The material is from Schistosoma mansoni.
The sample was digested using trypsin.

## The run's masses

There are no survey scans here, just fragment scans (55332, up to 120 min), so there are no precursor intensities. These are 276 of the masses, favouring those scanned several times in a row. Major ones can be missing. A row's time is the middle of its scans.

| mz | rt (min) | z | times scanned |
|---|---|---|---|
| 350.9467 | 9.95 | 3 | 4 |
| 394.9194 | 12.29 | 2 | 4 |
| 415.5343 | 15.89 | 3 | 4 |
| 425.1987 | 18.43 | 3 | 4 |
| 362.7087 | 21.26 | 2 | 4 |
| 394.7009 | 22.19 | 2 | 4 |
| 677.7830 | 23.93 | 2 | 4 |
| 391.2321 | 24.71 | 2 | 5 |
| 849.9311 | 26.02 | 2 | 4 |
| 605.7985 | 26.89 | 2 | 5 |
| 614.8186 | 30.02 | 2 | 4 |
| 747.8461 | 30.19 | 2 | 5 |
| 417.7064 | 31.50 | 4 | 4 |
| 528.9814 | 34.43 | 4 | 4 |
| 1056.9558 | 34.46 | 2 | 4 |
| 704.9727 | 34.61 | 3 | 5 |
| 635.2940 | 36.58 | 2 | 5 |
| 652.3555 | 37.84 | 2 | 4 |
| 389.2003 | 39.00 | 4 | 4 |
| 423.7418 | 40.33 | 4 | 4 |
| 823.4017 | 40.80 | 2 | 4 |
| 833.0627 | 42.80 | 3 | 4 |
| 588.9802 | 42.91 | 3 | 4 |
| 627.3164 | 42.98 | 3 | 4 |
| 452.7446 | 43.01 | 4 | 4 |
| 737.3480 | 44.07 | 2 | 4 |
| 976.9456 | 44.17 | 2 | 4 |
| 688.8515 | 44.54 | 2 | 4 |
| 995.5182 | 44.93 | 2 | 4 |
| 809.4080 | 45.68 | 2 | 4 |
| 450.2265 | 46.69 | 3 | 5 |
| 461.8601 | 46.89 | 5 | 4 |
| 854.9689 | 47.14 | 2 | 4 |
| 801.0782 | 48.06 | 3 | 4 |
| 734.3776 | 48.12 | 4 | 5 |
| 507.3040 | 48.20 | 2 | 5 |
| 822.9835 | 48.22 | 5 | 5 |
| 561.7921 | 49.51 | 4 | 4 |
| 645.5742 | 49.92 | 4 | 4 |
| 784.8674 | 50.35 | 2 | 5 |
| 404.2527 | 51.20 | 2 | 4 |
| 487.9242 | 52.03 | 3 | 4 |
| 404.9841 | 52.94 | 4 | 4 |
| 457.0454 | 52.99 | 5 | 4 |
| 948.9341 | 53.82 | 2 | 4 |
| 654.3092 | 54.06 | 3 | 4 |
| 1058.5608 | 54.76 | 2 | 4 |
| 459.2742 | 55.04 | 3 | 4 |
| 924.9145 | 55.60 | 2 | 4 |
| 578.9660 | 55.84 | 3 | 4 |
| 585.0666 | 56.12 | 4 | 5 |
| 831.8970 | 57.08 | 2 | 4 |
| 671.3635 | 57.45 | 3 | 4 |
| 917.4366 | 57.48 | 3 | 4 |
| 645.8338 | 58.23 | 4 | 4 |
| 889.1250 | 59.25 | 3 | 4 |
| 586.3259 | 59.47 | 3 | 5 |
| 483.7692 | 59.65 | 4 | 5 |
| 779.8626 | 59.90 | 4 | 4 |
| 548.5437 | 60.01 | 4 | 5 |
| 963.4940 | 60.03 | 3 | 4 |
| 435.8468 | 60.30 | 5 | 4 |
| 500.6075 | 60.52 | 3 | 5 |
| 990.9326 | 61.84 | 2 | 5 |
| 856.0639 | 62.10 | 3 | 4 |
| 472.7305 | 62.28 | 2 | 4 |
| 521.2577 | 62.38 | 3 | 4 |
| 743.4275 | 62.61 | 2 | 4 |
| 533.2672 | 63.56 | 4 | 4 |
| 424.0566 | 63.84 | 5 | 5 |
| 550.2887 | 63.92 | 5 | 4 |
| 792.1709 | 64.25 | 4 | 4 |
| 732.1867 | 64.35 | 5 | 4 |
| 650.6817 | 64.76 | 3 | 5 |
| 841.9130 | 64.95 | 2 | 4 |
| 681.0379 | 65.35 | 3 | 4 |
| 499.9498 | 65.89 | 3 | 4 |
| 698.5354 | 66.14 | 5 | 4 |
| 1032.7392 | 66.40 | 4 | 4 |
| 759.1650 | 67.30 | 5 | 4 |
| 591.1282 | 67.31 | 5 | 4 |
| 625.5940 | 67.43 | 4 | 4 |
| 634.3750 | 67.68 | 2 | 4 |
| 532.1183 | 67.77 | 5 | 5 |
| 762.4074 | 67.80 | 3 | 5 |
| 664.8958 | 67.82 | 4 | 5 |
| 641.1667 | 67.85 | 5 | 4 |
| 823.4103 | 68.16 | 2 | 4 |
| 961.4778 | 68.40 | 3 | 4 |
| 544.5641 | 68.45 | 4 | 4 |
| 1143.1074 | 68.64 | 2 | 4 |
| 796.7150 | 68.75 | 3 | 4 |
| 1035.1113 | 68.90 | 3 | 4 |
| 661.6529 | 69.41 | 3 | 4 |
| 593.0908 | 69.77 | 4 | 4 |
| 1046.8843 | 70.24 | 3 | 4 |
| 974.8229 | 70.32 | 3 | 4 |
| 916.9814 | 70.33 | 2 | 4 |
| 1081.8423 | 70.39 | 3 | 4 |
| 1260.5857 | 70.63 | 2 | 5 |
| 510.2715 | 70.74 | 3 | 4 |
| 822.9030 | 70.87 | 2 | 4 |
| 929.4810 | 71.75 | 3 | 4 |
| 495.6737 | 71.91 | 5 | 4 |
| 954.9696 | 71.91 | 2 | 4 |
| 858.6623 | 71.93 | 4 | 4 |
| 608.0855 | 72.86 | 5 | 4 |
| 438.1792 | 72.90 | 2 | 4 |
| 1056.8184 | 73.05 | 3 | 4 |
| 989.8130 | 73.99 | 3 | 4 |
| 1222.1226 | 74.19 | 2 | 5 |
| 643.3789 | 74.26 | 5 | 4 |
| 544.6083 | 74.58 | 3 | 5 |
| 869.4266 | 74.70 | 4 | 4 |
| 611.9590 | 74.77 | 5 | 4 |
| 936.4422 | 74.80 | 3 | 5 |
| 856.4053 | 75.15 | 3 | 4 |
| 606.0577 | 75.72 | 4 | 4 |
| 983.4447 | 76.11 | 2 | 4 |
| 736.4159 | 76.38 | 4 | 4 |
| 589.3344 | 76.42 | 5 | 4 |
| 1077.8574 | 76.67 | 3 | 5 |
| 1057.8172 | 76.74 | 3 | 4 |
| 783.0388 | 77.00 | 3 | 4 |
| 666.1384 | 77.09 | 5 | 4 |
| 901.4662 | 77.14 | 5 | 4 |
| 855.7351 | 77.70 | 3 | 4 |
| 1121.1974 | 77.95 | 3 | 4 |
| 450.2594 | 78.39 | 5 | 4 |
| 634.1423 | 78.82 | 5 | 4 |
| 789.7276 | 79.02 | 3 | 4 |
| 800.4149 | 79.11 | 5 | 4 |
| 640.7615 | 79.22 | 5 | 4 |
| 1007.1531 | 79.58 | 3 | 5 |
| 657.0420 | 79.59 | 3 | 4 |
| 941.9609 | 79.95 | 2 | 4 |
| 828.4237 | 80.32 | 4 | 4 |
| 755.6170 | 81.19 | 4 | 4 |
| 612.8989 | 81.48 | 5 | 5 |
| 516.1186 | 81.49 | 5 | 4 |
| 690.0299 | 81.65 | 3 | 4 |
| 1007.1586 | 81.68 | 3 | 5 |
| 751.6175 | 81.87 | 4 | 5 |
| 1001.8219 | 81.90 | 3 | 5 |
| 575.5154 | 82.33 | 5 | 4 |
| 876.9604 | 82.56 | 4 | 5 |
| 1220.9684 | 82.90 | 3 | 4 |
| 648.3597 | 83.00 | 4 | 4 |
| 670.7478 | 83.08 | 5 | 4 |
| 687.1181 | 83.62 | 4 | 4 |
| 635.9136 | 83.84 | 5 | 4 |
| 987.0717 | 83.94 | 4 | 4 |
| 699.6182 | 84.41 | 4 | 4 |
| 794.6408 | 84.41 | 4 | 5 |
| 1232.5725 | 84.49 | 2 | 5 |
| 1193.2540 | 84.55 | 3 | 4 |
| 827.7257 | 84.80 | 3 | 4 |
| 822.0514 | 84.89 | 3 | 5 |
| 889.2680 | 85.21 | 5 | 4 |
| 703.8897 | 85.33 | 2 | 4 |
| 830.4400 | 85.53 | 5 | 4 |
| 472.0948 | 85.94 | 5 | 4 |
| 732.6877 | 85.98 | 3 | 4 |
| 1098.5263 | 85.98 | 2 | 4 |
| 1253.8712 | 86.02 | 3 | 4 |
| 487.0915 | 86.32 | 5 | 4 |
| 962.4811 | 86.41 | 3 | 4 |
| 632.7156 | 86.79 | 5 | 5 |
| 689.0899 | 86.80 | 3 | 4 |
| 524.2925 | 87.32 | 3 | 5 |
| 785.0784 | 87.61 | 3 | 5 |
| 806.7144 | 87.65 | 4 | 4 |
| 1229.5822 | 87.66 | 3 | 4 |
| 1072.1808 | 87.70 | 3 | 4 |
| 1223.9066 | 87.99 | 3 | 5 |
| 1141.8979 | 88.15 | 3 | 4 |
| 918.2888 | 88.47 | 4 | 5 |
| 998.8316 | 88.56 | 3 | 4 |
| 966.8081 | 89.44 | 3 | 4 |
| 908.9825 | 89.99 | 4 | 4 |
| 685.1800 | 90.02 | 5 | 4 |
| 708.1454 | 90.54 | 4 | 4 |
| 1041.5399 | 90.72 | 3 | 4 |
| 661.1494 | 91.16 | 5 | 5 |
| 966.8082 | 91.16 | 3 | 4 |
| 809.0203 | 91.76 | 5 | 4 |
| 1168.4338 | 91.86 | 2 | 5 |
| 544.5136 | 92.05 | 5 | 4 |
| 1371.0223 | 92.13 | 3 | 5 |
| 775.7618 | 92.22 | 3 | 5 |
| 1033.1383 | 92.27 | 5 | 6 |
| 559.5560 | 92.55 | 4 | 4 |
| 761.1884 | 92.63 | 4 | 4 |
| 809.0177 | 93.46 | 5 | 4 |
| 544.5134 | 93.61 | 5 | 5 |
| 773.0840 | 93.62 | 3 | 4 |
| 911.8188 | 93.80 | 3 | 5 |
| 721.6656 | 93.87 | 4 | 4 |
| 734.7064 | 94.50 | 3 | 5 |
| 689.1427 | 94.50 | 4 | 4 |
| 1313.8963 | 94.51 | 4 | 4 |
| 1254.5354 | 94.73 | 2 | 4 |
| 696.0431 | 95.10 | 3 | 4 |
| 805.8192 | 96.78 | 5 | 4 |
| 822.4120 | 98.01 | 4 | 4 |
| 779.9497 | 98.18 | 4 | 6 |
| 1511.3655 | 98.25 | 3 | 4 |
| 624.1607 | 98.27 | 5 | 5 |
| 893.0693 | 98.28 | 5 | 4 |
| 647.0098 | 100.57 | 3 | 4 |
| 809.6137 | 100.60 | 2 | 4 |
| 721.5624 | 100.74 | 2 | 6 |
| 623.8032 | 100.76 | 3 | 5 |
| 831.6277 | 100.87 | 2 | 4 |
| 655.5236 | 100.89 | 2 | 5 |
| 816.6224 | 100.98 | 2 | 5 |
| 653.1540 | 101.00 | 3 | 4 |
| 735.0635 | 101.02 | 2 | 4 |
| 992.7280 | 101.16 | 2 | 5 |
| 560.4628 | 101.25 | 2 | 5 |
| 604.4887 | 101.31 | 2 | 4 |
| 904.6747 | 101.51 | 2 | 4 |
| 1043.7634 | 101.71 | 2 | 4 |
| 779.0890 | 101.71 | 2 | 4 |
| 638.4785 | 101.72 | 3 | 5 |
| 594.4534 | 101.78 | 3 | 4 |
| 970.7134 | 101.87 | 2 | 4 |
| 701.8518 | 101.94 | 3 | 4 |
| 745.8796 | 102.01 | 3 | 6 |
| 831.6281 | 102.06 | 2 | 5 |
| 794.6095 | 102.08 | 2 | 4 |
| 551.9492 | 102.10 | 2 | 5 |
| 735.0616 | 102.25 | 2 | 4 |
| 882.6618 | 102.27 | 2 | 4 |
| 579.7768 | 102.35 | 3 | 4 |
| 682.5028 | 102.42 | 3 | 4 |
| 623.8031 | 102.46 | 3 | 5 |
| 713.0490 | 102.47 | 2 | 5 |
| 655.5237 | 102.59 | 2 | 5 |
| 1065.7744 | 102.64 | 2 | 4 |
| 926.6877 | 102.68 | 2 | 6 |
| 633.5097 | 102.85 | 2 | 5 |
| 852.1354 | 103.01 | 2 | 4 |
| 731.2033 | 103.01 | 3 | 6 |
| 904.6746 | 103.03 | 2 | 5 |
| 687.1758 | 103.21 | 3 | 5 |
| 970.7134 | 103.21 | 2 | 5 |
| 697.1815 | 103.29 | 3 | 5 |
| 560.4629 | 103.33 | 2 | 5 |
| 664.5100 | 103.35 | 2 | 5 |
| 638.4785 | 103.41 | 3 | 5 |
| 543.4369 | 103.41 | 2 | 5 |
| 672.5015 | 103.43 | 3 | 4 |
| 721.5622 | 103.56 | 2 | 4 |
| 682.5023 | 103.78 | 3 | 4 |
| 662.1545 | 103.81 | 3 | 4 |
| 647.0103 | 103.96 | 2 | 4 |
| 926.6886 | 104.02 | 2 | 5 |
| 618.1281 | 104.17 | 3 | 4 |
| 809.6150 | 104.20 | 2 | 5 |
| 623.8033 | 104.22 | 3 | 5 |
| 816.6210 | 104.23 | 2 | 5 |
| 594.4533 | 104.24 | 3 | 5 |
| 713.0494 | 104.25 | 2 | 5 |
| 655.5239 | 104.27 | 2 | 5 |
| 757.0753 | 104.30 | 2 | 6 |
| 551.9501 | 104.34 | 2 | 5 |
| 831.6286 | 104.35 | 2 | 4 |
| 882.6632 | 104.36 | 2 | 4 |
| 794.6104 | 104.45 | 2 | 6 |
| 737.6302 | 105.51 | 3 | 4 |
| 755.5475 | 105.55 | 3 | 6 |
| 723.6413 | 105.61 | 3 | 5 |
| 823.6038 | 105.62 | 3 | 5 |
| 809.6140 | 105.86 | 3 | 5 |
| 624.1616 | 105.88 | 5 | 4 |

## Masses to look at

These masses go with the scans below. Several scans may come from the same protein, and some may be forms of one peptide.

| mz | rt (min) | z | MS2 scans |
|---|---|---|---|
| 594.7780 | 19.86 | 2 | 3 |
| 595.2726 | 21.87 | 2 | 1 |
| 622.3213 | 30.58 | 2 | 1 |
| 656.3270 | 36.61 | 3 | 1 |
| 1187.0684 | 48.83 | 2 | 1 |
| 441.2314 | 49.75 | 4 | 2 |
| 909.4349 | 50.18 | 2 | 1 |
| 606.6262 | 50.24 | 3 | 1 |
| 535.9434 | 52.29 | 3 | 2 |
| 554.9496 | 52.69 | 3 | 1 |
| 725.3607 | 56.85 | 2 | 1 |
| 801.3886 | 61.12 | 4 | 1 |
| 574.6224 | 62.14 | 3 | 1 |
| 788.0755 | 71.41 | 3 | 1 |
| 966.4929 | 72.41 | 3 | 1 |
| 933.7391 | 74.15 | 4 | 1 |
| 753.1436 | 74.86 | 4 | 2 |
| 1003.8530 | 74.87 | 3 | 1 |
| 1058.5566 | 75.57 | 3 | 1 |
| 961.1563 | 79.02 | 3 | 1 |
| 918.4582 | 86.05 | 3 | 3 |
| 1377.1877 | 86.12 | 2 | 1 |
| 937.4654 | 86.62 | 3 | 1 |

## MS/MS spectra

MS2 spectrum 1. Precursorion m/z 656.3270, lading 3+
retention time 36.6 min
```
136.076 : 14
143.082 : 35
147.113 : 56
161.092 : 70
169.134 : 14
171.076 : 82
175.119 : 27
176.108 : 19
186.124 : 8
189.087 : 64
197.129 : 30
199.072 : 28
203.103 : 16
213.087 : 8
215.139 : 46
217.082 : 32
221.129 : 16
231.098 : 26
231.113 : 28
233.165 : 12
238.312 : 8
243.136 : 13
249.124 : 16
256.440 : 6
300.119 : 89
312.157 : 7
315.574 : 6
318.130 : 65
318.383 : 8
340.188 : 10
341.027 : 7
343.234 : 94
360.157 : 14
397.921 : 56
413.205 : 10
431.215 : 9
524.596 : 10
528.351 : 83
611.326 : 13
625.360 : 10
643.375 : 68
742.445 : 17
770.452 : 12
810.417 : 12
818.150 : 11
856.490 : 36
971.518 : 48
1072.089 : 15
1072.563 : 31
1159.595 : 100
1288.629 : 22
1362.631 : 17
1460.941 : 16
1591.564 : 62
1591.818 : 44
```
What each peak is:
- y1 +K, 147.11
- y3 +PV, 343.23
- y5 +GK, 528.35
- y6 +D, 643.38
- y7 +V, 742.45
- y8 +N, 856.49
- y9 +D, 971.52
- y10 +T, 1072.56
- y11 +S, 1159.60
- y12 +E, 1288.63
- b2 +TS, 189.09
- b3 +E, 318.13
- b4 +I, 431.22
- b2-H2O, 171.08
- b3-H2O, 300.12
- b4-H2O, 413.21
- a2, 161.09
- int PV-CO, 169.13
- int GK, 186.12
- int PV, 197.13
- int SE-H2O, 199.07
- int TE-CO, 203.10
- int TE-H2O, 213.09
- int EI-CO, 215.14
- int SE, 217.08
- int FT-CO, 221.13
- int TE, 231.10
- int FT-H2O, 231.11
- int EI, 243.14
- int FT, 249.12
Leading candidate: TSEIFTESTDNVDGKPVK
Conf.: almost certain
Protein: ADP-ribosyl cyclase/cyclic ADP-ribose hydrolase (A0A3Q0KCF6)

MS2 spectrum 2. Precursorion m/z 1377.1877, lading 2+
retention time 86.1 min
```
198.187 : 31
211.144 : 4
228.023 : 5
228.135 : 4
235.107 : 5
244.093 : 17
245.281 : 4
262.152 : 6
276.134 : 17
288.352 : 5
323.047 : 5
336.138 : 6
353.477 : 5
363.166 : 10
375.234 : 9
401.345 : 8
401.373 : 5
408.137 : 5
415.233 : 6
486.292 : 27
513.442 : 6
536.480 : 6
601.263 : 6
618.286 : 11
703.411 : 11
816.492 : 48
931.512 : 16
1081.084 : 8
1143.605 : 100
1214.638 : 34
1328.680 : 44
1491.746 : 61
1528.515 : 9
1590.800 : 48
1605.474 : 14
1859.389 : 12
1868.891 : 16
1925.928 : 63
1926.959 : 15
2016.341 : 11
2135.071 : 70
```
What each peak is:
- y2 +SR, 262.15
- y3 +L, 375.23
- y6 +NTL, 703.41
- y7 +L, 816.49
- y8 +D, 931.51
- y10 +PD, 1143.61
- y11 +A, 1214.64
- y12 +N, 1328.68
- y13 +Y, 1491.75
- y14 +V, 1590.80
- y16 +FM, 1868.89
- y17 +G, 1925.93
- b3 +VGA, 228.14
- b6 +DFQ, 618.29
- b6-NH3, 601.26
- int PI, 211.14
- int GAD, 244.09
- int FQ, 276.13
- int GFM, 336.14
- int PIGF, 415.23
Leading candidate: VGADFQPIGFMVYNAPDDLNTLLSR
Conf.: almost certain
Protein: Calpain (P27730)

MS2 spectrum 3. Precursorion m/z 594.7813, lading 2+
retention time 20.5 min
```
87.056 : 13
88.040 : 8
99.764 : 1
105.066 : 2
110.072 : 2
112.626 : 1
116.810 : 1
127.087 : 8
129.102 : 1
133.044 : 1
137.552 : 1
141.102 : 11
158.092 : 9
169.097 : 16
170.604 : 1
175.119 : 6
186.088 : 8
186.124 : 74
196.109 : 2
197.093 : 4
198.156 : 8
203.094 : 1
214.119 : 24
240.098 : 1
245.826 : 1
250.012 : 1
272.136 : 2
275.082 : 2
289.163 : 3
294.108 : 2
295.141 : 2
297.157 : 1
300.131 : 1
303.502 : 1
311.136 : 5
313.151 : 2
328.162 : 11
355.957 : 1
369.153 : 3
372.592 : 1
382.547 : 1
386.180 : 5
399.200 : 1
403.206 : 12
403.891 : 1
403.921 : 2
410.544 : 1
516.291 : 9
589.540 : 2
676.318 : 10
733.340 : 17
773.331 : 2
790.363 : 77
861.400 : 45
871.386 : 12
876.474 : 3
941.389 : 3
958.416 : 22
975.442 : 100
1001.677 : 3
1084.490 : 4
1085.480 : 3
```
What each peak is:
- y1 +R, 175.12
- y2 +N, 289.16
- y3 +N, 403.21
- y4 +I, 516.29
- y5 +C[Carbamidomethyl], 676.32
- y6 +G, 733.34
- y7 +G, 790.36
- y8 +A, 861.40
- y9 +N, 975.44
- b2 +NV, 214.12
- b3 +N, 328.16
- b4 +A, 399.20
- y1-NH3, 158.09
- y2-NH3, 272.14
- y3-NH3, 386.18
- y7-NH3, 773.33
- y9-NH3, 958.42
- b2-H2O, 196.11
- b2-NH3, 197.09
- b3-NH3, 311.14
- a1, 87.06
- a2, 186.12
- int NA, 186.09
- int GGC[Carbamidomethyl], 275.08
- int NAGG, 300.13
- immonium C(cam), 133.04
Leading candidate: NVNAGGC[Carbamidomethyl]INNR
Conf.: almost certain
Protein: Calpain (P27730)

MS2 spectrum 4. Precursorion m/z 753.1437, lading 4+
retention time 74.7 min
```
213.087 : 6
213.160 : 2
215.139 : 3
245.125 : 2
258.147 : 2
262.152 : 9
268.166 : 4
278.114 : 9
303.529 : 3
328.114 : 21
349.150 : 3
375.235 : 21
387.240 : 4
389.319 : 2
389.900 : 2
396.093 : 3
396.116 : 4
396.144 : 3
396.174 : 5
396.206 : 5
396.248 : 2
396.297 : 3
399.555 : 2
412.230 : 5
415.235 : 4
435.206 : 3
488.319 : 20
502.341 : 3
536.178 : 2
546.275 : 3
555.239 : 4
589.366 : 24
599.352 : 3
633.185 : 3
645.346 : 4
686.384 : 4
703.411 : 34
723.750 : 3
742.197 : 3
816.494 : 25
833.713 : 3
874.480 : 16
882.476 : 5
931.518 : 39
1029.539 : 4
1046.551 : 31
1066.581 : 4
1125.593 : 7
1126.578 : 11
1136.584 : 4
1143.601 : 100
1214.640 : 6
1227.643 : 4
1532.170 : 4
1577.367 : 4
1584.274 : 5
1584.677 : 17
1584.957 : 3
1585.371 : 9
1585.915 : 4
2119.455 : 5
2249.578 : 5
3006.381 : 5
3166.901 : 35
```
Relative to scan 2, this peptide measures about 256.18 Da heavier. Recurring here: that scan's y2, y3, y6, y7, y8, y10 and y11. Moved by the same mass: scan 2's b6 to 874.48 (b8 here).
What each peak is:
- y2 +SR, 262.15
- y3 +L, 375.24
- y4 +L, 488.32
- y5 +T, 589.37
- y6 +N, 703.41
- y7 +L, 816.49
- y8 +D, 931.52
- y9 +D, 1046.55
- y10 +P, 1143.60
- y11 +A, 1214.64
- b6, 599.35
- b8 +FQ, 874.48
- y2-NH3, 245.13
- y6-NH3, 686.38
- y10-H2O, 1125.59
- y10-NH3, 1126.58
- int PD, 213.09
- int TL, 215.14
- int PIG, 268.17
- int YN, 278.11
- int PDD, 328.11
- int YNA, 349.15
- int PIGF, 415.24
- int GFMV, 435.21
- int PIGFM, 546.28
- int PDDLN, 555.24
- int PIGFMV, 645.35
Leading candidate: KKVGADFQPIGFMVYNAPDDLNTLLSR
Conf.: highly likely
Protein: Calpain (P27730)

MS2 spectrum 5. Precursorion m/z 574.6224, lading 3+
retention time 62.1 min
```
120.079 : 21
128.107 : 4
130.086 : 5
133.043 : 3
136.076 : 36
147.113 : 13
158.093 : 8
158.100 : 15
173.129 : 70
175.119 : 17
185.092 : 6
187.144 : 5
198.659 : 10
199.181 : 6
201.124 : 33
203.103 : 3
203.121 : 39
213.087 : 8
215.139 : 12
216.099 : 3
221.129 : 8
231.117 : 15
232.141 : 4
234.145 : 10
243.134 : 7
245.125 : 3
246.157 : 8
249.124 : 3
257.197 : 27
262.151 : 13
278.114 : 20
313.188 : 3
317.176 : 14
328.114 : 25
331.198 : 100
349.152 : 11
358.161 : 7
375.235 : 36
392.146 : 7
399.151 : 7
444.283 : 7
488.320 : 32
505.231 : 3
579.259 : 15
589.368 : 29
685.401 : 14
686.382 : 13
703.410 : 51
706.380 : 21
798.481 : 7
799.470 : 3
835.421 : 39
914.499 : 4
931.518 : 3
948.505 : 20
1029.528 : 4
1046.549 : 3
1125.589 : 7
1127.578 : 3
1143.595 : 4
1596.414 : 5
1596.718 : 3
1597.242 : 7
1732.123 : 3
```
Relative to scan 2, the neutral mass is about 1031.52 Da lighter. Recurring here: that scan's y2, y3, y6, y8 and y10.
What each peak is:
- y1 +R, 175.12
- y2 +S, 262.15
- y3 +L, 375.24
- y4 +L, 488.32
- y5 +T, 589.37
- y6 +N, 703.41
- y8 +DL, 931.52
- y9 +D, 1046.55
- y10 +P, 1143.60
- b2 +MV, 231.12
- b5 +YNA, 579.26
- y1-NH3, 158.09
- y2-NH3, 245.13
- y6-H2O, 685.40
- y6-NH3, 686.38
- y7-H2O, 798.48
- y7-NH3, 799.47
- y8-NH3, 914.50
- y9-NH3, 1029.53
- y10-H2O, 1125.59
- a2, 203.12
- int PDD, 328.11
- int YNA, 349.15
- int APDD, 399.15
- immonium Y, 136.08
Leading candidate: MVYNAPDDLNTLLSR
Conf.: almost certain
Protein: Calpain (P27730)

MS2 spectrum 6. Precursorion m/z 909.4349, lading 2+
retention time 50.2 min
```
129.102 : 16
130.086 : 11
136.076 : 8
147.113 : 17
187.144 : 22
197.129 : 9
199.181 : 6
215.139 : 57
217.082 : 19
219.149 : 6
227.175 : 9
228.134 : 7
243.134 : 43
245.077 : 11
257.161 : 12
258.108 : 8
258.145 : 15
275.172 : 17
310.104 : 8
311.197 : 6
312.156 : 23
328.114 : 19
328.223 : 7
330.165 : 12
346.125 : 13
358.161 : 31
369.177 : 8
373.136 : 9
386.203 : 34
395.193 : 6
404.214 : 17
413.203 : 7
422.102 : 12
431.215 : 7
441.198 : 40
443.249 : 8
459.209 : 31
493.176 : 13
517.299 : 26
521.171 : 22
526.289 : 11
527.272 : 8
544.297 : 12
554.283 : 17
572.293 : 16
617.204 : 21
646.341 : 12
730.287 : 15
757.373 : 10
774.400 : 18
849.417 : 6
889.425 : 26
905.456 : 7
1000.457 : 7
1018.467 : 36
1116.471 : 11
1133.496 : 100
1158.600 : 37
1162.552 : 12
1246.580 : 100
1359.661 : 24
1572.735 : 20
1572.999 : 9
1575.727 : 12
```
What each peak is:
- y1 +K, 147.11
- y2 +Q, 275.17
- y3 +E, 404.21
- y4 +I, 517.30
- y5 +E, 646.34
- y6 +Q, 774.40
- y7 +D, 889.43
- y8 +E, 1018.47
- y9 +D, 1133.50
- y10 +L, 1246.58
- y11 +L, 1359.66
- y13 +DT, 1575.73
- b2 +LE, 243.13
- b3 +D, 358.16
- b4 +T, 459.21
- b5 +L, 572.29
- y1-H2O, 129.10
- y1-NH3, 130.09
- y2-H2O, 257.16
- y2-NH3, 258.15
- y3-H2O, 386.20
- y6-NH3, 757.37
- y8-H2O, 1000.46
- y9-NH3, 1116.47
- b4-H2O, 441.20
- b5-H2O, 554.28
- a2, 215.14
- a3, 330.17
- a4, 431.22
- a5, 544.30
- int LL-CO, 199.18
- int DT, 217.08
- int LL, 227.18
- int ED, 245.08
- int QE, 258.11
- int EDT-H2O, 328.11
- int TLL, 328.22
- int EDT, 346.13
- int EDQ, 373.14
- int DTLL, 443.25
Leading candidate: LEDTLLDEDQEIEQK
Conf.: almost certain
Protein: Calpain (P27730)

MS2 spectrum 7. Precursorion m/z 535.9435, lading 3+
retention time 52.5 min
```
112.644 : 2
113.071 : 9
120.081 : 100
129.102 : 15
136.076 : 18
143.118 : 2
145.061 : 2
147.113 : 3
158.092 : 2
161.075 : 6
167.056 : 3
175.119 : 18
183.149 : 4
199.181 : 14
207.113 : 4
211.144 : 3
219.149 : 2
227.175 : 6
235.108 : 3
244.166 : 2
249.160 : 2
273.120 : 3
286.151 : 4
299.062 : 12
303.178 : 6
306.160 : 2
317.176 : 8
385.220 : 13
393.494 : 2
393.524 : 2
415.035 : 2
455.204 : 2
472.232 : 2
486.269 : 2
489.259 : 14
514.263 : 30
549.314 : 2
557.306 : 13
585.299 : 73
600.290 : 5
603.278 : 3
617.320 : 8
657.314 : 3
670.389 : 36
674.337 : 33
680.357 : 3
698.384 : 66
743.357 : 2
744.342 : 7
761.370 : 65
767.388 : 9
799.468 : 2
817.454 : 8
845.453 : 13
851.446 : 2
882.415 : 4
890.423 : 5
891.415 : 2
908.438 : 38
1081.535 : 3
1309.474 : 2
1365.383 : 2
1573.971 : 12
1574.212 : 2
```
What each peak is:
- y1 +R, 175.12
- y2 +Q, 303.18
- y3 +W, 489.26
- y4 +Q, 617.32
- y5 +G, 674.34
- y6 +S, 761.37
- y7 +F, 908.44
- b3 +RLD, 385.22
- b4 +E, 514.26
- b5 +A, 585.30
- b6 +I, 698.38
- b7 +F, 845.45
- y1-NH3, 158.09
- y2-NH3, 286.15
- y3-NH3, 472.23
- y4-NH3, 600.29
- y5-NH3, 657.31
- y6-H2O, 743.36
- y6-NH3, 744.34
- y7-H2O, 890.42
- y7-NH3, 891.42
- a4, 486.27
- a5, 557.31
- a6, 670.39
- a7, 817.45
- int SG, 145.06
- int FS-CO, 207.11
- int FS, 235.11
- int SGQ, 273.12
- immonium F, 120.08
Leading candidate: RLDEAIFSGQWQR
Conf.: almost certain
Protein: Calpain (P27730)

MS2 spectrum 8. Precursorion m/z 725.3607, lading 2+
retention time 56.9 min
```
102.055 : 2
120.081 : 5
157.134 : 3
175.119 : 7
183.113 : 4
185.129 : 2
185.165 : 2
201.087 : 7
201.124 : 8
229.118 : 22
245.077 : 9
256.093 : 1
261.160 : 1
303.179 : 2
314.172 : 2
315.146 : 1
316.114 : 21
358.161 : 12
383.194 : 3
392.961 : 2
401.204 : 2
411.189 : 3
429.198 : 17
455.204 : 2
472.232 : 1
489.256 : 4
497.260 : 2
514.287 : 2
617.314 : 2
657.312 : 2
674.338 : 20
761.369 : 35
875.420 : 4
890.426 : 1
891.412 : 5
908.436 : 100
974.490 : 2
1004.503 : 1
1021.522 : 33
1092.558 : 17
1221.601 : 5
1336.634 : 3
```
Relative to scan 7, this peptide measures about 156.10 Da lighter. Shared peaks include scan 7's y1, y2, y3, y4, y5, y6 and y7. Moved by the same mass: scan 7's b3 to 229.12 (b2 here), b4 to 358.16 (b3 here), b5 to 429.20 (b4 here).
What each peak is:
- y1 +R, 175.12
- y2 +Q, 303.18
- y3 +W, 489.26
- y4 +Q, 617.31
- y5 +G, 674.34
- y6 +S, 761.37
- y7 +F, 908.44
- y8 +I, 1021.52
- y9 +A, 1092.56
- y10 +E, 1221.60
- y11 +D, 1336.63
- b2 +LD, 229.12
- b3 +E, 358.16
- b4 +A, 429.20
- y3-NH3, 472.23
- y5-NH3, 657.31
- y7-H2O, 890.43
- y7-NH3, 891.41
- y8-NH3, 1004.50
- b4-H2O, 411.19
- a2, 201.12
- a4, 401.20
- int AI-CO, 157.13
- int AI, 185.13
- int EA, 201.09
- int DE, 245.08
- int IF, 261.16
- int EAI, 314.17
- int QW, 315.15
- int DEA, 316.11
- immonium E, 102.06
- immonium F, 120.08
Leading candidate: LDEAIFSGQWQR
Conf.: almost certain
Protein: Calpain (P27730)

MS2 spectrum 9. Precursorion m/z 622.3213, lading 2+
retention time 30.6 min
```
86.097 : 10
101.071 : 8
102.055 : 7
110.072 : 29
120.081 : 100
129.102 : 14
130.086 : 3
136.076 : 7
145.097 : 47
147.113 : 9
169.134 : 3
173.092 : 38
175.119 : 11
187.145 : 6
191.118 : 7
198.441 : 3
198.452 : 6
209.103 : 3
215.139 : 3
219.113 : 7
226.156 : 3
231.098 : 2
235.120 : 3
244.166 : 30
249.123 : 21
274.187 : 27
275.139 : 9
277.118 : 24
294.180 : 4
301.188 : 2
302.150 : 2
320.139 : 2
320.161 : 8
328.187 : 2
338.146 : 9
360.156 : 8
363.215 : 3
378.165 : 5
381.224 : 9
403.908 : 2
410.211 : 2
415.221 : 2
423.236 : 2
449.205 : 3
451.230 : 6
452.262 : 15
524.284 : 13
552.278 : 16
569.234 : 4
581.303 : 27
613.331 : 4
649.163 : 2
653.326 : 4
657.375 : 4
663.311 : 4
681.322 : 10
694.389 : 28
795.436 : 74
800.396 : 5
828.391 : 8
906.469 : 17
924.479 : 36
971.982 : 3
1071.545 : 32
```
What each peak is:
- y1 +K, 147.11
- y2 +P, 244.17
- y3 +H, 381.22
- y4 +A, 452.26
- y5 +E, 581.30
- y6 +I, 694.39
- y7 +T, 795.44
- y8 +E, 924.48
- y9 +F, 1071.55
- b2 +TA, 173.09
- b3 +F, 320.16
- b4 +E, 449.21
- y1-H2O, 129.10
- y1-NH3, 130.09
- y2-H2O, 226.16
- y3-H2O, 363.22
- y8-H2O, 906.47
- b3-H2O, 302.15
- a2, 145.10
- int TI-CO, 187.15
- int AF-CO, 191.12
- int AH, 209.10
- int TI, 215.14
- int AF, 219.11
- int ET, 231.10
- int HP, 235.12
- int FE-CO, 249.12
- int FE, 277.12
- int EAH, 338.15
- int FET-H2O, 360.16
- int FET, 378.17
- int TIEA, 415.22
- int IEAH, 451.23
- immonium L/I, 86.10
- immonium E, 102.06
- immonium H, 110.07
- immonium F, 120.08
Leading candidate: TAFETIEAHPK
Conf.: almost certain
Protein: Calpain (P27730)

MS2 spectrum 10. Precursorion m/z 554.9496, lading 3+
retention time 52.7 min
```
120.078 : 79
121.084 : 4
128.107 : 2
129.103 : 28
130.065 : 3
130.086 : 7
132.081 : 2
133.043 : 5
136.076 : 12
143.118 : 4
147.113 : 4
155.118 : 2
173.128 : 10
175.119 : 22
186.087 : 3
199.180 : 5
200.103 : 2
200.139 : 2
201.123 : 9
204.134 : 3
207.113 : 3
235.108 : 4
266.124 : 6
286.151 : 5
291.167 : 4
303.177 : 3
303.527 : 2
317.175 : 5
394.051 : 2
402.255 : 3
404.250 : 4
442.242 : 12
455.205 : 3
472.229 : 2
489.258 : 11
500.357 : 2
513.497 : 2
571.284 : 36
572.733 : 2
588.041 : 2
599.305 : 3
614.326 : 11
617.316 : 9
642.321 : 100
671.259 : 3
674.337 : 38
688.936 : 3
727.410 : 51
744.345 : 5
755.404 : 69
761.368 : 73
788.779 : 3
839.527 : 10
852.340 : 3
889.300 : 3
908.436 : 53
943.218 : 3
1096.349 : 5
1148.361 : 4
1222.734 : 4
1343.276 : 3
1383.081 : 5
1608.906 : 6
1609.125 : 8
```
Relative to scan 7, the neutral mass is about 57.02 Da heavier. Recurring here: scan 7's y1, y2, y3, y4, y5, y6 and y7. Moved by the same mass: scan 7's b3 to 442.24, b4 to 571.28, b5 to 642.32, b6 to 755.40.
What each peak is:
- y1 +R, 175.12
- y2 +Q, 303.18
- y3 +W, 489.26
- y4 +Q, 617.32
- y5 +G, 674.34
- y6 +S, 761.37
- y7 +F, 908.44
- b3 +[Carbamidomethyl]-RLD, 442.24
- b4 +E, 571.28
- b5 +A, 642.32
- b6 +I, 755.40
- y2-NH3, 286.15
- y3-NH3, 472.23
- y4-H2O, 599.31
- y6-NH3, 744.35
- a5, 614.33
- a6, 727.41
- int GQ, 186.09
- int FS-CO, 207.11
- int FS, 235.11
- immonium F, 120.08
Leading candidate: [Carbamidomethyl]-RLDEAIFSGQWQR
Conf.: more likely than not
Protein: Calpain (P27730), if the peptide is right

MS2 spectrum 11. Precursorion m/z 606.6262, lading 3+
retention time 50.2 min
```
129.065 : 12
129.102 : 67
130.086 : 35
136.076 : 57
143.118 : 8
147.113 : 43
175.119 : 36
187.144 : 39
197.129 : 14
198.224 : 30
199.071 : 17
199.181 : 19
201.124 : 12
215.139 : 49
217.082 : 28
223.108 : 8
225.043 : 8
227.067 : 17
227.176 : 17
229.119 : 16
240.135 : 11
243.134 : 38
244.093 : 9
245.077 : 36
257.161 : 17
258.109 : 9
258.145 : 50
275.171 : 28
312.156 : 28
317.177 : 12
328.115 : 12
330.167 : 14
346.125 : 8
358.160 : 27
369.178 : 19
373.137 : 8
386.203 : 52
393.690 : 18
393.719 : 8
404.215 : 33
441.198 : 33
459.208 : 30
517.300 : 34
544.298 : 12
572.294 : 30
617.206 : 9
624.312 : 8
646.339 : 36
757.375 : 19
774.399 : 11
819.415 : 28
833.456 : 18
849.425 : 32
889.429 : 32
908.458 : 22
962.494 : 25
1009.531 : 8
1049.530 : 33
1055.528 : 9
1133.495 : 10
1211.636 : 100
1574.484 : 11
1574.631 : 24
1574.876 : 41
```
The same neutral mass as scan 6, at another charge and at about the same time. Shared peaks include that scan's y1, y2, y3, y4, y5, y6, y7 and y9.
What each peak is:
- y1 +K, 147.11
- y2 +Q, 275.17
- y3 +E, 404.22
- y4 +I, 517.30
- y5 +E, 646.34
- y6 +Q, 774.40
- y7 +D, 889.43
- y9 +DE, 1133.50
- b2 +LE, 243.13
- b3 +D, 358.16
- b4 +T, 459.21
- b5 +L, 572.29
- y1-H2O, 129.10
- y1-NH3, 130.09
- y2-H2O, 257.16
- y2-NH3, 258.15
- y3-H2O, 386.20
- y6-NH3, 757.38
- b4-H2O, 441.20
- a2, 215.14
- a3, 330.17
- a5, 544.30
- int EDT-H2O, 328.12
- int EDT, 346.13
- int EDQ, 373.14
Leading candidate: LEDTLLDEDQEIEQK
Conf.: almost certain
Protein: Calpain (P27730)

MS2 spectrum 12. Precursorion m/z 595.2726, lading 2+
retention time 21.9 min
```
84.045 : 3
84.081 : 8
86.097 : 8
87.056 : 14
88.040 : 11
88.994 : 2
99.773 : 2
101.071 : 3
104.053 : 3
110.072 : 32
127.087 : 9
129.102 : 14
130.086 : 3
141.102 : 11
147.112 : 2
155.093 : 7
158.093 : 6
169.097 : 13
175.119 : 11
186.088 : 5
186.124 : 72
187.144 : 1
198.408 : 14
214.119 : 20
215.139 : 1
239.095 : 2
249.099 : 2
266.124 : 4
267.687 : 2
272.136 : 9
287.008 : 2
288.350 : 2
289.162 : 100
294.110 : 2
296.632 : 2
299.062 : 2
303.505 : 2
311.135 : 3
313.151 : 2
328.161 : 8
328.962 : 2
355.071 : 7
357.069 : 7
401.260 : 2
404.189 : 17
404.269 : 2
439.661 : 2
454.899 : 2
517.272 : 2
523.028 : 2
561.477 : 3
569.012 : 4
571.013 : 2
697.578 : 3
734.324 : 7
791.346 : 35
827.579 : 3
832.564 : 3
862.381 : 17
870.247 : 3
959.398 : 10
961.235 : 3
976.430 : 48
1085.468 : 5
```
Relative to scan 3, the neutral mass is about 0.98 Da heavier. Shared peaks include scan 3's b2, b3, y1 and y2. Moved by the same mass: scan 3's y3 to 404.19, y4 to 517.27, y6 to 734.32, y7 to 791.35, y8 to 862.38.
What each peak is:
- y1 +R, 175.12
- y2 +N, 289.16
- y3 +N[Deamidated], 404.19
- y4 +I, 517.27
- y6 +GC[Carbamidomethyl], 734.32
- y7 +G, 791.35
- y8 +A, 862.38
- y9 +N, 976.43
- b2 +NV, 214.12
- b3 +N, 328.16
- y1-NH3, 158.09
- y2-NH3, 272.14
- y9-NH3, 959.40
- b3-NH3, 311.14
- a1, 87.06
- a2, 186.12
- int NA, 186.09
- immonium L/I, 86.10
Leading candidate: NVNAGGC[Carbamidomethyl]IN[Deamidated]NR
Conf.: almost certain
Protein: Calpain (P27730)

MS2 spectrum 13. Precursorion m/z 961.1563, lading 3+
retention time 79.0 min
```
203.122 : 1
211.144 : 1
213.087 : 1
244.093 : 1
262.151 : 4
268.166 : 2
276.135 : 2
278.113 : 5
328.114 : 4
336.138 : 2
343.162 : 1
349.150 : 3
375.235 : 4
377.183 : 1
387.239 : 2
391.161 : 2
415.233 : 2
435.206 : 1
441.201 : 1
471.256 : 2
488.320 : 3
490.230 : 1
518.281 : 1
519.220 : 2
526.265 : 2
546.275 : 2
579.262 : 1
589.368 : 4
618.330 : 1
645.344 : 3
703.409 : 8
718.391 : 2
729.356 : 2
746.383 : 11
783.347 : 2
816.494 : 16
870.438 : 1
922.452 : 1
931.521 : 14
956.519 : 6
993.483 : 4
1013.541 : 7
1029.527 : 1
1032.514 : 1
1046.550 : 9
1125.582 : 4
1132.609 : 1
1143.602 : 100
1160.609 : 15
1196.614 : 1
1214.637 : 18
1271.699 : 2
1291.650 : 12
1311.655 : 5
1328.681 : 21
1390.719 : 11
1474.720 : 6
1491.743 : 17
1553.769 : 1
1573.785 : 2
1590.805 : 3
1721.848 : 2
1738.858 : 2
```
Compared with scan 2, the neutral mass is about 128.09 Da heavier. Shared peaks include scan 2's y6, y7, y8, y10, y11, y12, y13 and y14. Shifted by that mass: that scan's b6 to 746.38 (b7 here).
What each peak is:
- y2 +SR, 262.15
- y3 +L, 375.24
- y4 +L, 488.32
- y5 +T, 589.37
- y6 +N, 703.41
- y7 +L, 816.49
- y8 +D, 931.52
- y9 +D, 1046.55
- y10 +P, 1143.60
- y11 +A, 1214.64
- y12 +N, 1328.68
- y13 +Y, 1491.74
- y14 +V, 1590.81
- y15 +M, 1721.85
- b5, 471.26
- b6 +F, 618.33
- b7 +Q, 746.38
- b9 +PI, 956.52
- b10 +G, 1013.54
- b11 +F, 1160.61
- b12 +M, 1291.65
- b13 +V, 1390.72
- b14 +Y, 1553.77
- b16 +NA, 1738.86
- y9-NH3, 1029.53
- y10-H2O, 1125.58
- y12-NH3, 1311.66
- y13-NH3, 1474.72
- y14-NH3, 1573.79
- b2-NH3, 211.14
- b3-NH3, 268.17
- b7-NH3, 729.36
- a7, 718.39
- a11, 1132.61
- int PD, 213.09
- int GAD, 244.09
- int FQ, 276.14
- int YN, 278.11
- int PDD, 328.11
- int GFM, 336.14
- int DLN, 343.16
- int YNA, 349.15
- int VYN, 377.18
- int DFQ, 391.16
- int PIGF, 415.23
- int GFMV, 435.21
- int PDDL, 441.20
- int PIGFM, 546.28
- int PIGFMV, 645.34
Leading candidate: KVGADFQPIGFMVYNAPDDLNTLLSR
Conf.: almost certain
Protein: Calpain (P27730)

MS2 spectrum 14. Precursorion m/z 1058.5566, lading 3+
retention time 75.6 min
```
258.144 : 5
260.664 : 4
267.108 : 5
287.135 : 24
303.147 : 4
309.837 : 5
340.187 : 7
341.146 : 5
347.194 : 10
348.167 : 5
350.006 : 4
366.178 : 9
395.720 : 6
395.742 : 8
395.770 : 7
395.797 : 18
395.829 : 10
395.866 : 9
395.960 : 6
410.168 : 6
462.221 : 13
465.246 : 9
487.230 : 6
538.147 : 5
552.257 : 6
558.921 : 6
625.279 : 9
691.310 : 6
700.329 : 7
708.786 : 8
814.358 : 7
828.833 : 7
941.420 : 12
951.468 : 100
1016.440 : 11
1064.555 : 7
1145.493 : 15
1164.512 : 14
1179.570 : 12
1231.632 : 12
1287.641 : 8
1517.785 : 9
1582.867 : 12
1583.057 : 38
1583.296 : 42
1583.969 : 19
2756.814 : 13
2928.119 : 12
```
What each peak is:
- y4, 465.25
- y8, 951.47
- y9 +I, 1064.56
- y10 +D, 1179.57
- b3 +TNA, 287.14
- int PNFQ, 487.23
Leading candidate: TNAINAVKLGELLNNSTLQDIPNFQGFNK
Conf.: about even
Protein: Calpain (P27730), if the peptide is right

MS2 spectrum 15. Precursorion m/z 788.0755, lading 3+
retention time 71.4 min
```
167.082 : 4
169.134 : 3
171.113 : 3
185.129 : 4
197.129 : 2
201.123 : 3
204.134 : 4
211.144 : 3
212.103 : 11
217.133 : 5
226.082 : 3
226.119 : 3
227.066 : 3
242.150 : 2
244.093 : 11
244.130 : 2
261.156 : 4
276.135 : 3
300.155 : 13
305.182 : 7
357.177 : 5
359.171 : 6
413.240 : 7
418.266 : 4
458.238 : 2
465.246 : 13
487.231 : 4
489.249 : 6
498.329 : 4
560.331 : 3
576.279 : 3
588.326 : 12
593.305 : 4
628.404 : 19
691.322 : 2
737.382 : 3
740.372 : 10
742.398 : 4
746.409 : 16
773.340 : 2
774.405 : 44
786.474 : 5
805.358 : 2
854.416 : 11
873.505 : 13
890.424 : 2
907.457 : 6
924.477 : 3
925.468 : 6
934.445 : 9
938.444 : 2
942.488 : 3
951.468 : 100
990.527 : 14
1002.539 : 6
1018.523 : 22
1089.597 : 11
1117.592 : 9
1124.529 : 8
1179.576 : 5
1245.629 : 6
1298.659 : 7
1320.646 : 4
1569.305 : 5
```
What each peak is:
- y2 +NK, 261.16
- y4 +GF, 465.25
- y5 +Q, 593.31
- y6 +F, 740.37
- y7 +N, 854.42
- y8 +P, 951.47
- y10 +DI, 1179.58
- b2 +LG, 171.11
- b3 +E, 300.16
- b4 +L, 413.24
- b9, 942.49
- b12 +LQD, 1298.66
- y2-NH3, 244.13
- y5-NH3, 576.28
- y8-NH3, 934.45
- b7-NH3, 737.38
- b9-H2O, 924.48
- b9-NH3, 925.47
- int LQD, 357.18
- int PNF, 359.17
- int PNFQ, 487.23
- int PNFQGF, 691.32
Leading candidate: LGELLNNSTLQDIPNFQGFNK
Conf.: almost certain
Protein: Calpain (P27730)

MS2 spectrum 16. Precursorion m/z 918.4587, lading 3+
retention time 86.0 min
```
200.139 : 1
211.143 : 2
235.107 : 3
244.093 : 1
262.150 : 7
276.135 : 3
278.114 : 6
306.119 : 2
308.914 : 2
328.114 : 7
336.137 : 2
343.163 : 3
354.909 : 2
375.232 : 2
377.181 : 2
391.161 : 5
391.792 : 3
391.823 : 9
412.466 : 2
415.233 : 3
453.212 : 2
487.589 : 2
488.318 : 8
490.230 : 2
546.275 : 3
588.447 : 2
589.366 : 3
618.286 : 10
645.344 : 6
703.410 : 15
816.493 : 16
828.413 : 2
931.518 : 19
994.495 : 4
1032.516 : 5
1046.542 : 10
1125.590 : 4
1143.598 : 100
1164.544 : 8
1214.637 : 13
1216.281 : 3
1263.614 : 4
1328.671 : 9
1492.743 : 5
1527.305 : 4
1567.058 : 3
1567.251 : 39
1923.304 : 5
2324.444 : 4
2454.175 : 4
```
Same neutral mass as scan 2, in a different charge state and at about the same time. The peaks in common include scan 2's y2, y3, y6, y7, y8, y10, y11 and y12.
What each peak is:
- y2 +SR, 262.15
- y3 +L, 375.23
- y4 +L, 488.32
- y5 +T, 589.37
- y6 +N, 703.41
- y7 +L, 816.49
- y8 +D, 931.52
- y9 +D, 1046.54
- y10 +P, 1143.60
- y11 +A, 1214.64
- y12 +N, 1328.67
- y22++, 1263.61
- b4, 343.16
- b5 +F, 490.23
- b6 +Q, 618.29
- b8 +PI, 828.41
- b10 +GF, 1032.52
- y10-H2O, 1125.59
- a3, 200.14
- int PI, 211.14
- int GAD, 244.09
- int FQ, 276.14
- int YN, 278.11
- int PDD, 328.11
- int GFM, 336.14
- int VYN, 377.18
- int DFQ, 391.16
- int PIGF, 415.23
- int PIGFM, 546.28
- int PIGFMV, 645.34
Leading candidate: VGADFQPIGFMVYNAPDDLNTLLSR
Conf.: almost certain
Protein: Calpain (P27730)

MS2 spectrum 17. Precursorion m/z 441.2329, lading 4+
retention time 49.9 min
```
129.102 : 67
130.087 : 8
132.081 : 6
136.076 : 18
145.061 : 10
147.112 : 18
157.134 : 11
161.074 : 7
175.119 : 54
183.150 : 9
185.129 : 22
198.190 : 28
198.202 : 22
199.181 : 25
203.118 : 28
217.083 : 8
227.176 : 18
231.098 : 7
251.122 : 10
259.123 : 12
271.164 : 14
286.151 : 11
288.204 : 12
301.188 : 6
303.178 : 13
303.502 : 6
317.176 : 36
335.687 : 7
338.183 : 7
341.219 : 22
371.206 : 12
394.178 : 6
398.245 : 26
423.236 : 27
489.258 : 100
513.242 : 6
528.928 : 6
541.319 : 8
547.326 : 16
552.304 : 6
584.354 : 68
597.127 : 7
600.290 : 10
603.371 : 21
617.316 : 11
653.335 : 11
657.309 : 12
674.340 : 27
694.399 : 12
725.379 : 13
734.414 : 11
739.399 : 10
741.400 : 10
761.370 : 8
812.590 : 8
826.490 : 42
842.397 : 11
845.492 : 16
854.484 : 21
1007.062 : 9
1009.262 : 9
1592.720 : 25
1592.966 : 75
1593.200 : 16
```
Compared with scan 7, the neutral mass is about 156.09 Da heavier. The peaks in common include scan 7's y1, y2, y3, y4, y5 and y6. Moved by the same mass: scan 7's b3 to 541.32 (b4 here), b5 to 741.40 (b6 here), b6 to 854.48 (b7 here).
What each peak is:
- y1 +R, 175.12
- y2 +Q, 303.18
- y3 +W, 489.26
- y4 +Q, 617.32
- y5 +G, 674.34
- y6 +S, 761.37
- b4, 541.32
- b4++, 271.16
- b5++ +E, 335.69
- b6 +A, 741.40
- b6++, 371.21
- b7 +I, 854.48
- y2-NH3, 286.15
- y4-NH3, 600.29
- y5-NH3, 657.31
- b5-NH3, 653.34
- a7, 826.49
Leading candidate: RRLDEAIFSGQWQR
Conf.: almost certain
Protein: Calpain (P27730)

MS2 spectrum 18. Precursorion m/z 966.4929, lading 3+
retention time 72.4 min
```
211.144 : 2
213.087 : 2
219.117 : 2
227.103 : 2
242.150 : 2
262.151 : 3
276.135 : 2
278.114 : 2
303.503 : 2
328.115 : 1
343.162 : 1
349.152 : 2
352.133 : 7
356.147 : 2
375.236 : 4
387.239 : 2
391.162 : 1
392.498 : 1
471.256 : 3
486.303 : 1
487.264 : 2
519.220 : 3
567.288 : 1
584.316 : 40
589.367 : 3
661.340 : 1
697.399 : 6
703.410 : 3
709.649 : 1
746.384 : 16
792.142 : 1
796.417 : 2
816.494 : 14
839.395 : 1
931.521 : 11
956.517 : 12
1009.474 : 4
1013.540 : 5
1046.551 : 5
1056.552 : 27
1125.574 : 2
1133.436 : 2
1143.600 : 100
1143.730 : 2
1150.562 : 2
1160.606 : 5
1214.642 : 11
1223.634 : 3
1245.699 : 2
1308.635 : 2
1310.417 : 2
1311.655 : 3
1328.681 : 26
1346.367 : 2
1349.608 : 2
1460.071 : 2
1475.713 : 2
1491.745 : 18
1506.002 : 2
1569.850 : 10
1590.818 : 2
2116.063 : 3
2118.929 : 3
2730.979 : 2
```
Against scan 13, the neutral mass is about 16.01 Da heavier. Recurring here: that scan's y7, y8, y9, y10, y11, y12, y13 and y14.
What each peak is:
- y2 +SR, 262.15
- y3 +L, 375.24
- y5 +TL, 589.37
- y6 +N, 703.41
- y7 +L, 816.49
- y8 +D, 931.52
- y9 +D, 1046.55
- y10 +P, 1143.60
- y11 +A, 1214.64
- y12 +N, 1328.68
- y13 +Y, 1491.75
- y14 +V, 1590.82
- b5, 471.26
- b7 +FQ, 746.38
- b9 +PI, 956.52
- b10 +G, 1013.54
- b11 +F, 1160.61
- y12-NH3, 1311.66
- b2-NH3, 211.14
- int PD, 213.09
- int FQ, 276.14
- int YN, 278.11
- int PDD, 328.12
- int DLN, 343.16
- int YNA, 349.15
- int GFM[Oxidation], 352.13
- int DFQ, 391.16
- int PIGFM[Oxidation]V, 661.34
Leading candidate: KVGADFQPIGFM[Oxidation]VYNAPDDLNTLLSR
Conf.: almost certain
Protein: Calpain (P27730)

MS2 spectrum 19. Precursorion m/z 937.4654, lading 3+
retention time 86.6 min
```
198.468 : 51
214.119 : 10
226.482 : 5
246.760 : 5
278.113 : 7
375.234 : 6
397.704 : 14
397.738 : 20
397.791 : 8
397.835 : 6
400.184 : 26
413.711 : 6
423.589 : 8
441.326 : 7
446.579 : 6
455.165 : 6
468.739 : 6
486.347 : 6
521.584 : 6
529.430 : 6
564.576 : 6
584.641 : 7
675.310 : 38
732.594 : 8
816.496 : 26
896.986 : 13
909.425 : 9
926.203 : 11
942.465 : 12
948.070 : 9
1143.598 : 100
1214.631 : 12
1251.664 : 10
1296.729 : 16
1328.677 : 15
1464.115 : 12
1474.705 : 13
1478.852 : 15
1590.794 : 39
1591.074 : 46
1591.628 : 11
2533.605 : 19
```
What each peak is:
- y3 +LSR, 375.23
- y7, 816.50
- y10 +PDD, 1143.60
- y11 +A, 1214.63
- y12 +N, 1328.68
- y14 +VY, 1590.79
- b2 +[Carbamidomethyl]-VG, 214.12
- b4 +AD, 400.18
- b6 +FQ, 675.31
- b9 +PIG, 942.47
- y13-NH3, 1474.71
- int YN, 278.11
Leading candidate: [Carbamidomethyl]-VGADFQPIGFMVYNAPDDLNTLLSR
Conf.: about even
Protein: Calpain (P27730), if the peptide is right

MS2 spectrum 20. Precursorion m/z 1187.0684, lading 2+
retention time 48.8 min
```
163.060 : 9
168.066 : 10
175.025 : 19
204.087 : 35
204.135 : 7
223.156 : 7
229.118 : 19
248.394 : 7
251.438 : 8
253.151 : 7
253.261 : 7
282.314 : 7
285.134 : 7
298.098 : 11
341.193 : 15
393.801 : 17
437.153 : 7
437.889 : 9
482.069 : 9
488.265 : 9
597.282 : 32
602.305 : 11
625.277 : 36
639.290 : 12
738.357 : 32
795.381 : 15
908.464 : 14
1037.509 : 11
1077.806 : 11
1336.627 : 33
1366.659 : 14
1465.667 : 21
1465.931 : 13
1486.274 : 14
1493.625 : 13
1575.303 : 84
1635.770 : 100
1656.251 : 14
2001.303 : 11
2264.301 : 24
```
What each peak is:
- y2 +GK, 204.14
- y3 +H, 341.19
- y4 +F, 488.27
- y5 +N, 602.31
- y11, 1336.63
- y12 +E, 1465.67
- y14 +GL, 1635.77
- b2 +VE, 229.12
- b5 +VC[Carbamidomethyl]H, 625.28
- b6 +L, 738.36
- b7 +G, 795.38
- b8 +L, 908.46
- b9 +E, 1037.51
- b12 +SLE, 1366.66
- a5, 597.28
- int FH, 285.13
- int C[Carbamidomethyl]H, 298.10
Leading candidate: VEVC[Carbamidomethyl]HLGLESLEYNQNFHGK
Conf.: almost certain
Protein: Calpain (P27730)

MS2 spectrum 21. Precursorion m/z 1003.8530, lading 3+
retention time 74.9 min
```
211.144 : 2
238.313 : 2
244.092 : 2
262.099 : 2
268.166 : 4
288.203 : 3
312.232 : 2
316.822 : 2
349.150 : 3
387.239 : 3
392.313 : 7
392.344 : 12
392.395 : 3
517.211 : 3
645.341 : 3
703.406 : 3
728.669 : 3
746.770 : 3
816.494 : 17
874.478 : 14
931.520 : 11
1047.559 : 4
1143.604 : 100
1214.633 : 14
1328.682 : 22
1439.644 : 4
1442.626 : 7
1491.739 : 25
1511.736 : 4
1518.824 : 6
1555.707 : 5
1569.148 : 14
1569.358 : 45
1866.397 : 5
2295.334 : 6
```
Same neutral mass as scan 4, at another charge and at about the same time. The peaks in common include that scan's b8, y6, y7, y8, y10 and y11.
What each peak is:
- y6, 703.41
- y7 +L, 816.49
- y8 +D, 931.52
- y10 +PD, 1143.60
- y11 +A, 1214.63
- y12 +N, 1328.68
- y13 +Y, 1491.74
- b8, 874.48
- b14, 1518.82
- int PI, 211.14
- int GAD, 244.09
- int PIG, 268.17
- int YNA, 349.15
- int PIGFMV, 645.34
Leading candidate: KKVGADFQPIGFMVYNAPDDLNTLLSR
Conf.: highly likely
Protein: Calpain (P27730)

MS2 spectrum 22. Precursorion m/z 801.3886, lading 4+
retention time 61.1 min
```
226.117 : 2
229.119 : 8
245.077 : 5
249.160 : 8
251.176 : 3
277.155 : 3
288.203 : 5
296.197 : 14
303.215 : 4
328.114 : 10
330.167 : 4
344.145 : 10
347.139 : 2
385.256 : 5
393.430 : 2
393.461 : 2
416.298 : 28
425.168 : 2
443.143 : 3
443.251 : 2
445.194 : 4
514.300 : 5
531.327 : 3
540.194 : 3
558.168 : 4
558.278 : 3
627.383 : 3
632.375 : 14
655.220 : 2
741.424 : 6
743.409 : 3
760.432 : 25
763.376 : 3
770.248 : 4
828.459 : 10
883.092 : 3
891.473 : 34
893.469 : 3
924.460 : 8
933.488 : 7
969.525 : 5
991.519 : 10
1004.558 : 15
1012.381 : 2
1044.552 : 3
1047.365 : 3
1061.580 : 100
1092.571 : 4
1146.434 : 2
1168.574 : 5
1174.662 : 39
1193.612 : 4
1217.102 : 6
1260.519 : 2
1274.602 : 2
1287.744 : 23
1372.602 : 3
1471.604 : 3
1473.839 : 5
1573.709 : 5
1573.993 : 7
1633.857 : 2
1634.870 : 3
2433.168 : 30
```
What each peak is:
- y2 +RK, 303.22
- y3 +I, 416.30
- y4 +D, 531.33
- y5 +T, 632.38
- y6 +Q, 760.43
- y7 +M, 891.47
- y8 +L, 1004.56
- y9 +G, 1061.58
- y10 +I, 1174.66
- y11 +L, 1287.74
- y13 +SV, 1473.84
- y20++, 1168.57
- y21 +P, 2433.17
- y21++, 1217.10
- y22++ +D, 1274.60
- b4, 443.25
- b5 +D, 558.28
- y4-NH3, 514.30
- y6-NH3, 743.41
- y9-NH3, 1044.55
- b3-H2O, 296.20
- int VE, 229.12
- int ED, 245.08
- int DPD, 328.11
- int TVE, 330.17
- int VED, 344.15
- int C[Carbamidomethyl]SV, 347.14
- int DPDP, 425.17
- int DPDD, 443.14
- int TVED, 445.19
- int PDPDD, 540.19
- int PDDDD, 558.17
- int PDPDDD, 655.22
Leading candidate: ITVEDPDPDDDDNKC[Carbamidomethyl]SVLIGLMQTDIRK
Conf.: almost certain
Protein: Calpain (P27730)

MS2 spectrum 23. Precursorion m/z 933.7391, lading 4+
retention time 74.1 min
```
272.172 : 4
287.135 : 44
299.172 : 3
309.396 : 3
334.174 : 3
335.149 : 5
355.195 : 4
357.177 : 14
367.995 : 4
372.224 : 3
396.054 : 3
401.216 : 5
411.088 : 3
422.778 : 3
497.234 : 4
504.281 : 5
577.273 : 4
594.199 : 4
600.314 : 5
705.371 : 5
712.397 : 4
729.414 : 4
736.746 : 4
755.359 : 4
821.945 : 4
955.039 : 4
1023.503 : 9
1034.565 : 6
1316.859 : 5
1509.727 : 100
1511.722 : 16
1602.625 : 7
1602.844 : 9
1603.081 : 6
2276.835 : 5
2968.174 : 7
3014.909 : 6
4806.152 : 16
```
What each peak is:
- y2 +C[Carbamidomethyl]R, 335.15
- y4 +EL, 577.27
- y5 +K, 705.37
- y8 +GFN, 1023.50
- y12, 1509.73
- y12++, 755.36
- b3 +TNA, 287.14
- b5-NH3, 497.23
- int NAI, 299.17
- int LQD, 357.18
Leading candidate: TNAINAVKLGELLNNSTLQDIPNFQGFNKELC[Carbamidomethyl]R
Conf.: about even
Protein: Calpain (P27730), if the peptide is right

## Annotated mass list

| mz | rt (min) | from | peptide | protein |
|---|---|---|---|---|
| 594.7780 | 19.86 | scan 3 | NVNAGGC[Carbamidomethyl]INNR | Calpain (P27730) |
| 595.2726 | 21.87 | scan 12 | NVNAGGC[Carbamidomethyl]IN[Deamidated]NR | Calpain (P27730) |
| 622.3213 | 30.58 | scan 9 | TAFETIEAHPK | Calpain (P27730) |
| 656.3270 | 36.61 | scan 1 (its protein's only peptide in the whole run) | TSEIFTESTDNVDGKPVK | ADP-ribosyl cyclase/cyclic ADP-ribose hydrolase (A0A3Q0KCF6) (rests on one peptide) |
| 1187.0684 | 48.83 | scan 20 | VEVC[Carbamidomethyl]HLGLESLEYNQNFHGK | Calpain (P27730) |
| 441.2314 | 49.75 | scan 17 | RRLDEAIFSGQWQR | Calpain (P27730) |
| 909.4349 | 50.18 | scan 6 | LEDTLLDEDQEIEQK | Calpain (P27730) |
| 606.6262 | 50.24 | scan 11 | LEDTLLDEDQEIEQK | Calpain (P27730) |
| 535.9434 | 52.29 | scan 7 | RLDEAIFSGQWQR | Calpain (P27730) |
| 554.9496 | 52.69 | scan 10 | [Carbamidomethyl]-RLDEAIFSGQWQR (uncertain) | Calpain (P27730), if the peptide is right |
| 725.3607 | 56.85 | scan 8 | LDEAIFSGQWQR | Calpain (P27730) |
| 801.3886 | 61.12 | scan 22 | ITVEDPDPDDDDNKC[Carbamidomethyl]SVLIGLMQTDIRK | Calpain (P27730) |
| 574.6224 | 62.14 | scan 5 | MVYNAPDDLNTLLSR | Calpain (P27730) |
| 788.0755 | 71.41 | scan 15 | LGELLNNSTLQDIPNFQGFNK | Calpain (P27730) |
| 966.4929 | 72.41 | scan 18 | KVGADFQPIGFM[Oxidation]VYNAPDDLNTLLSR | Calpain (P27730) |
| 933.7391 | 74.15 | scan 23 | TNAINAVKLGELLNNSTLQDIPNFQGFNKELC[Carbamidomethyl]R (uncertain) | Calpain (P27730), if the peptide is right |
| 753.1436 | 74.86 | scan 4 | KKVGADFQPIGFMVYNAPDDLNTLLSR | Calpain (P27730) |
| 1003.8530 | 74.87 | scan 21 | KKVGADFQPIGFMVYNAPDDLNTLLSR | Calpain (P27730) |
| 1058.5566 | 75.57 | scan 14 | TNAINAVKLGELLNNSTLQDIPNFQGFNK (uncertain) | Calpain (P27730), if the peptide is right |
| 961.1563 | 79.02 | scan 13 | KVGADFQPIGFMVYNAPDDLNTLLSR | Calpain (P27730) |
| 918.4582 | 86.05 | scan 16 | VGADFQPIGFMVYNAPDDLNTLLSR | Calpain (P27730) |
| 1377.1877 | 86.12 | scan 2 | VGADFQPIGFMVYNAPDDLNTLLSR | Calpain (P27730) |
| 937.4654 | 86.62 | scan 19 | [Carbamidomethyl]-VGADFQPIGFMVYNAPDDLNTLLSR (only a guess) | Calpain (P27730), if the peptide is right |

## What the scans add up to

- Scans 2, 3, 4, 5, 6, 7, 8, 9, 11, 12, 13, 15, 16, 17, 18, 20, 21 and 22: 13 peptides of Calpain (P27730). These scans cover residues 391-435, 446-499, 579-593, 610-630 and 728-738 of its 758 residues. Scans 10, 14, 19 and 23 may belong here too.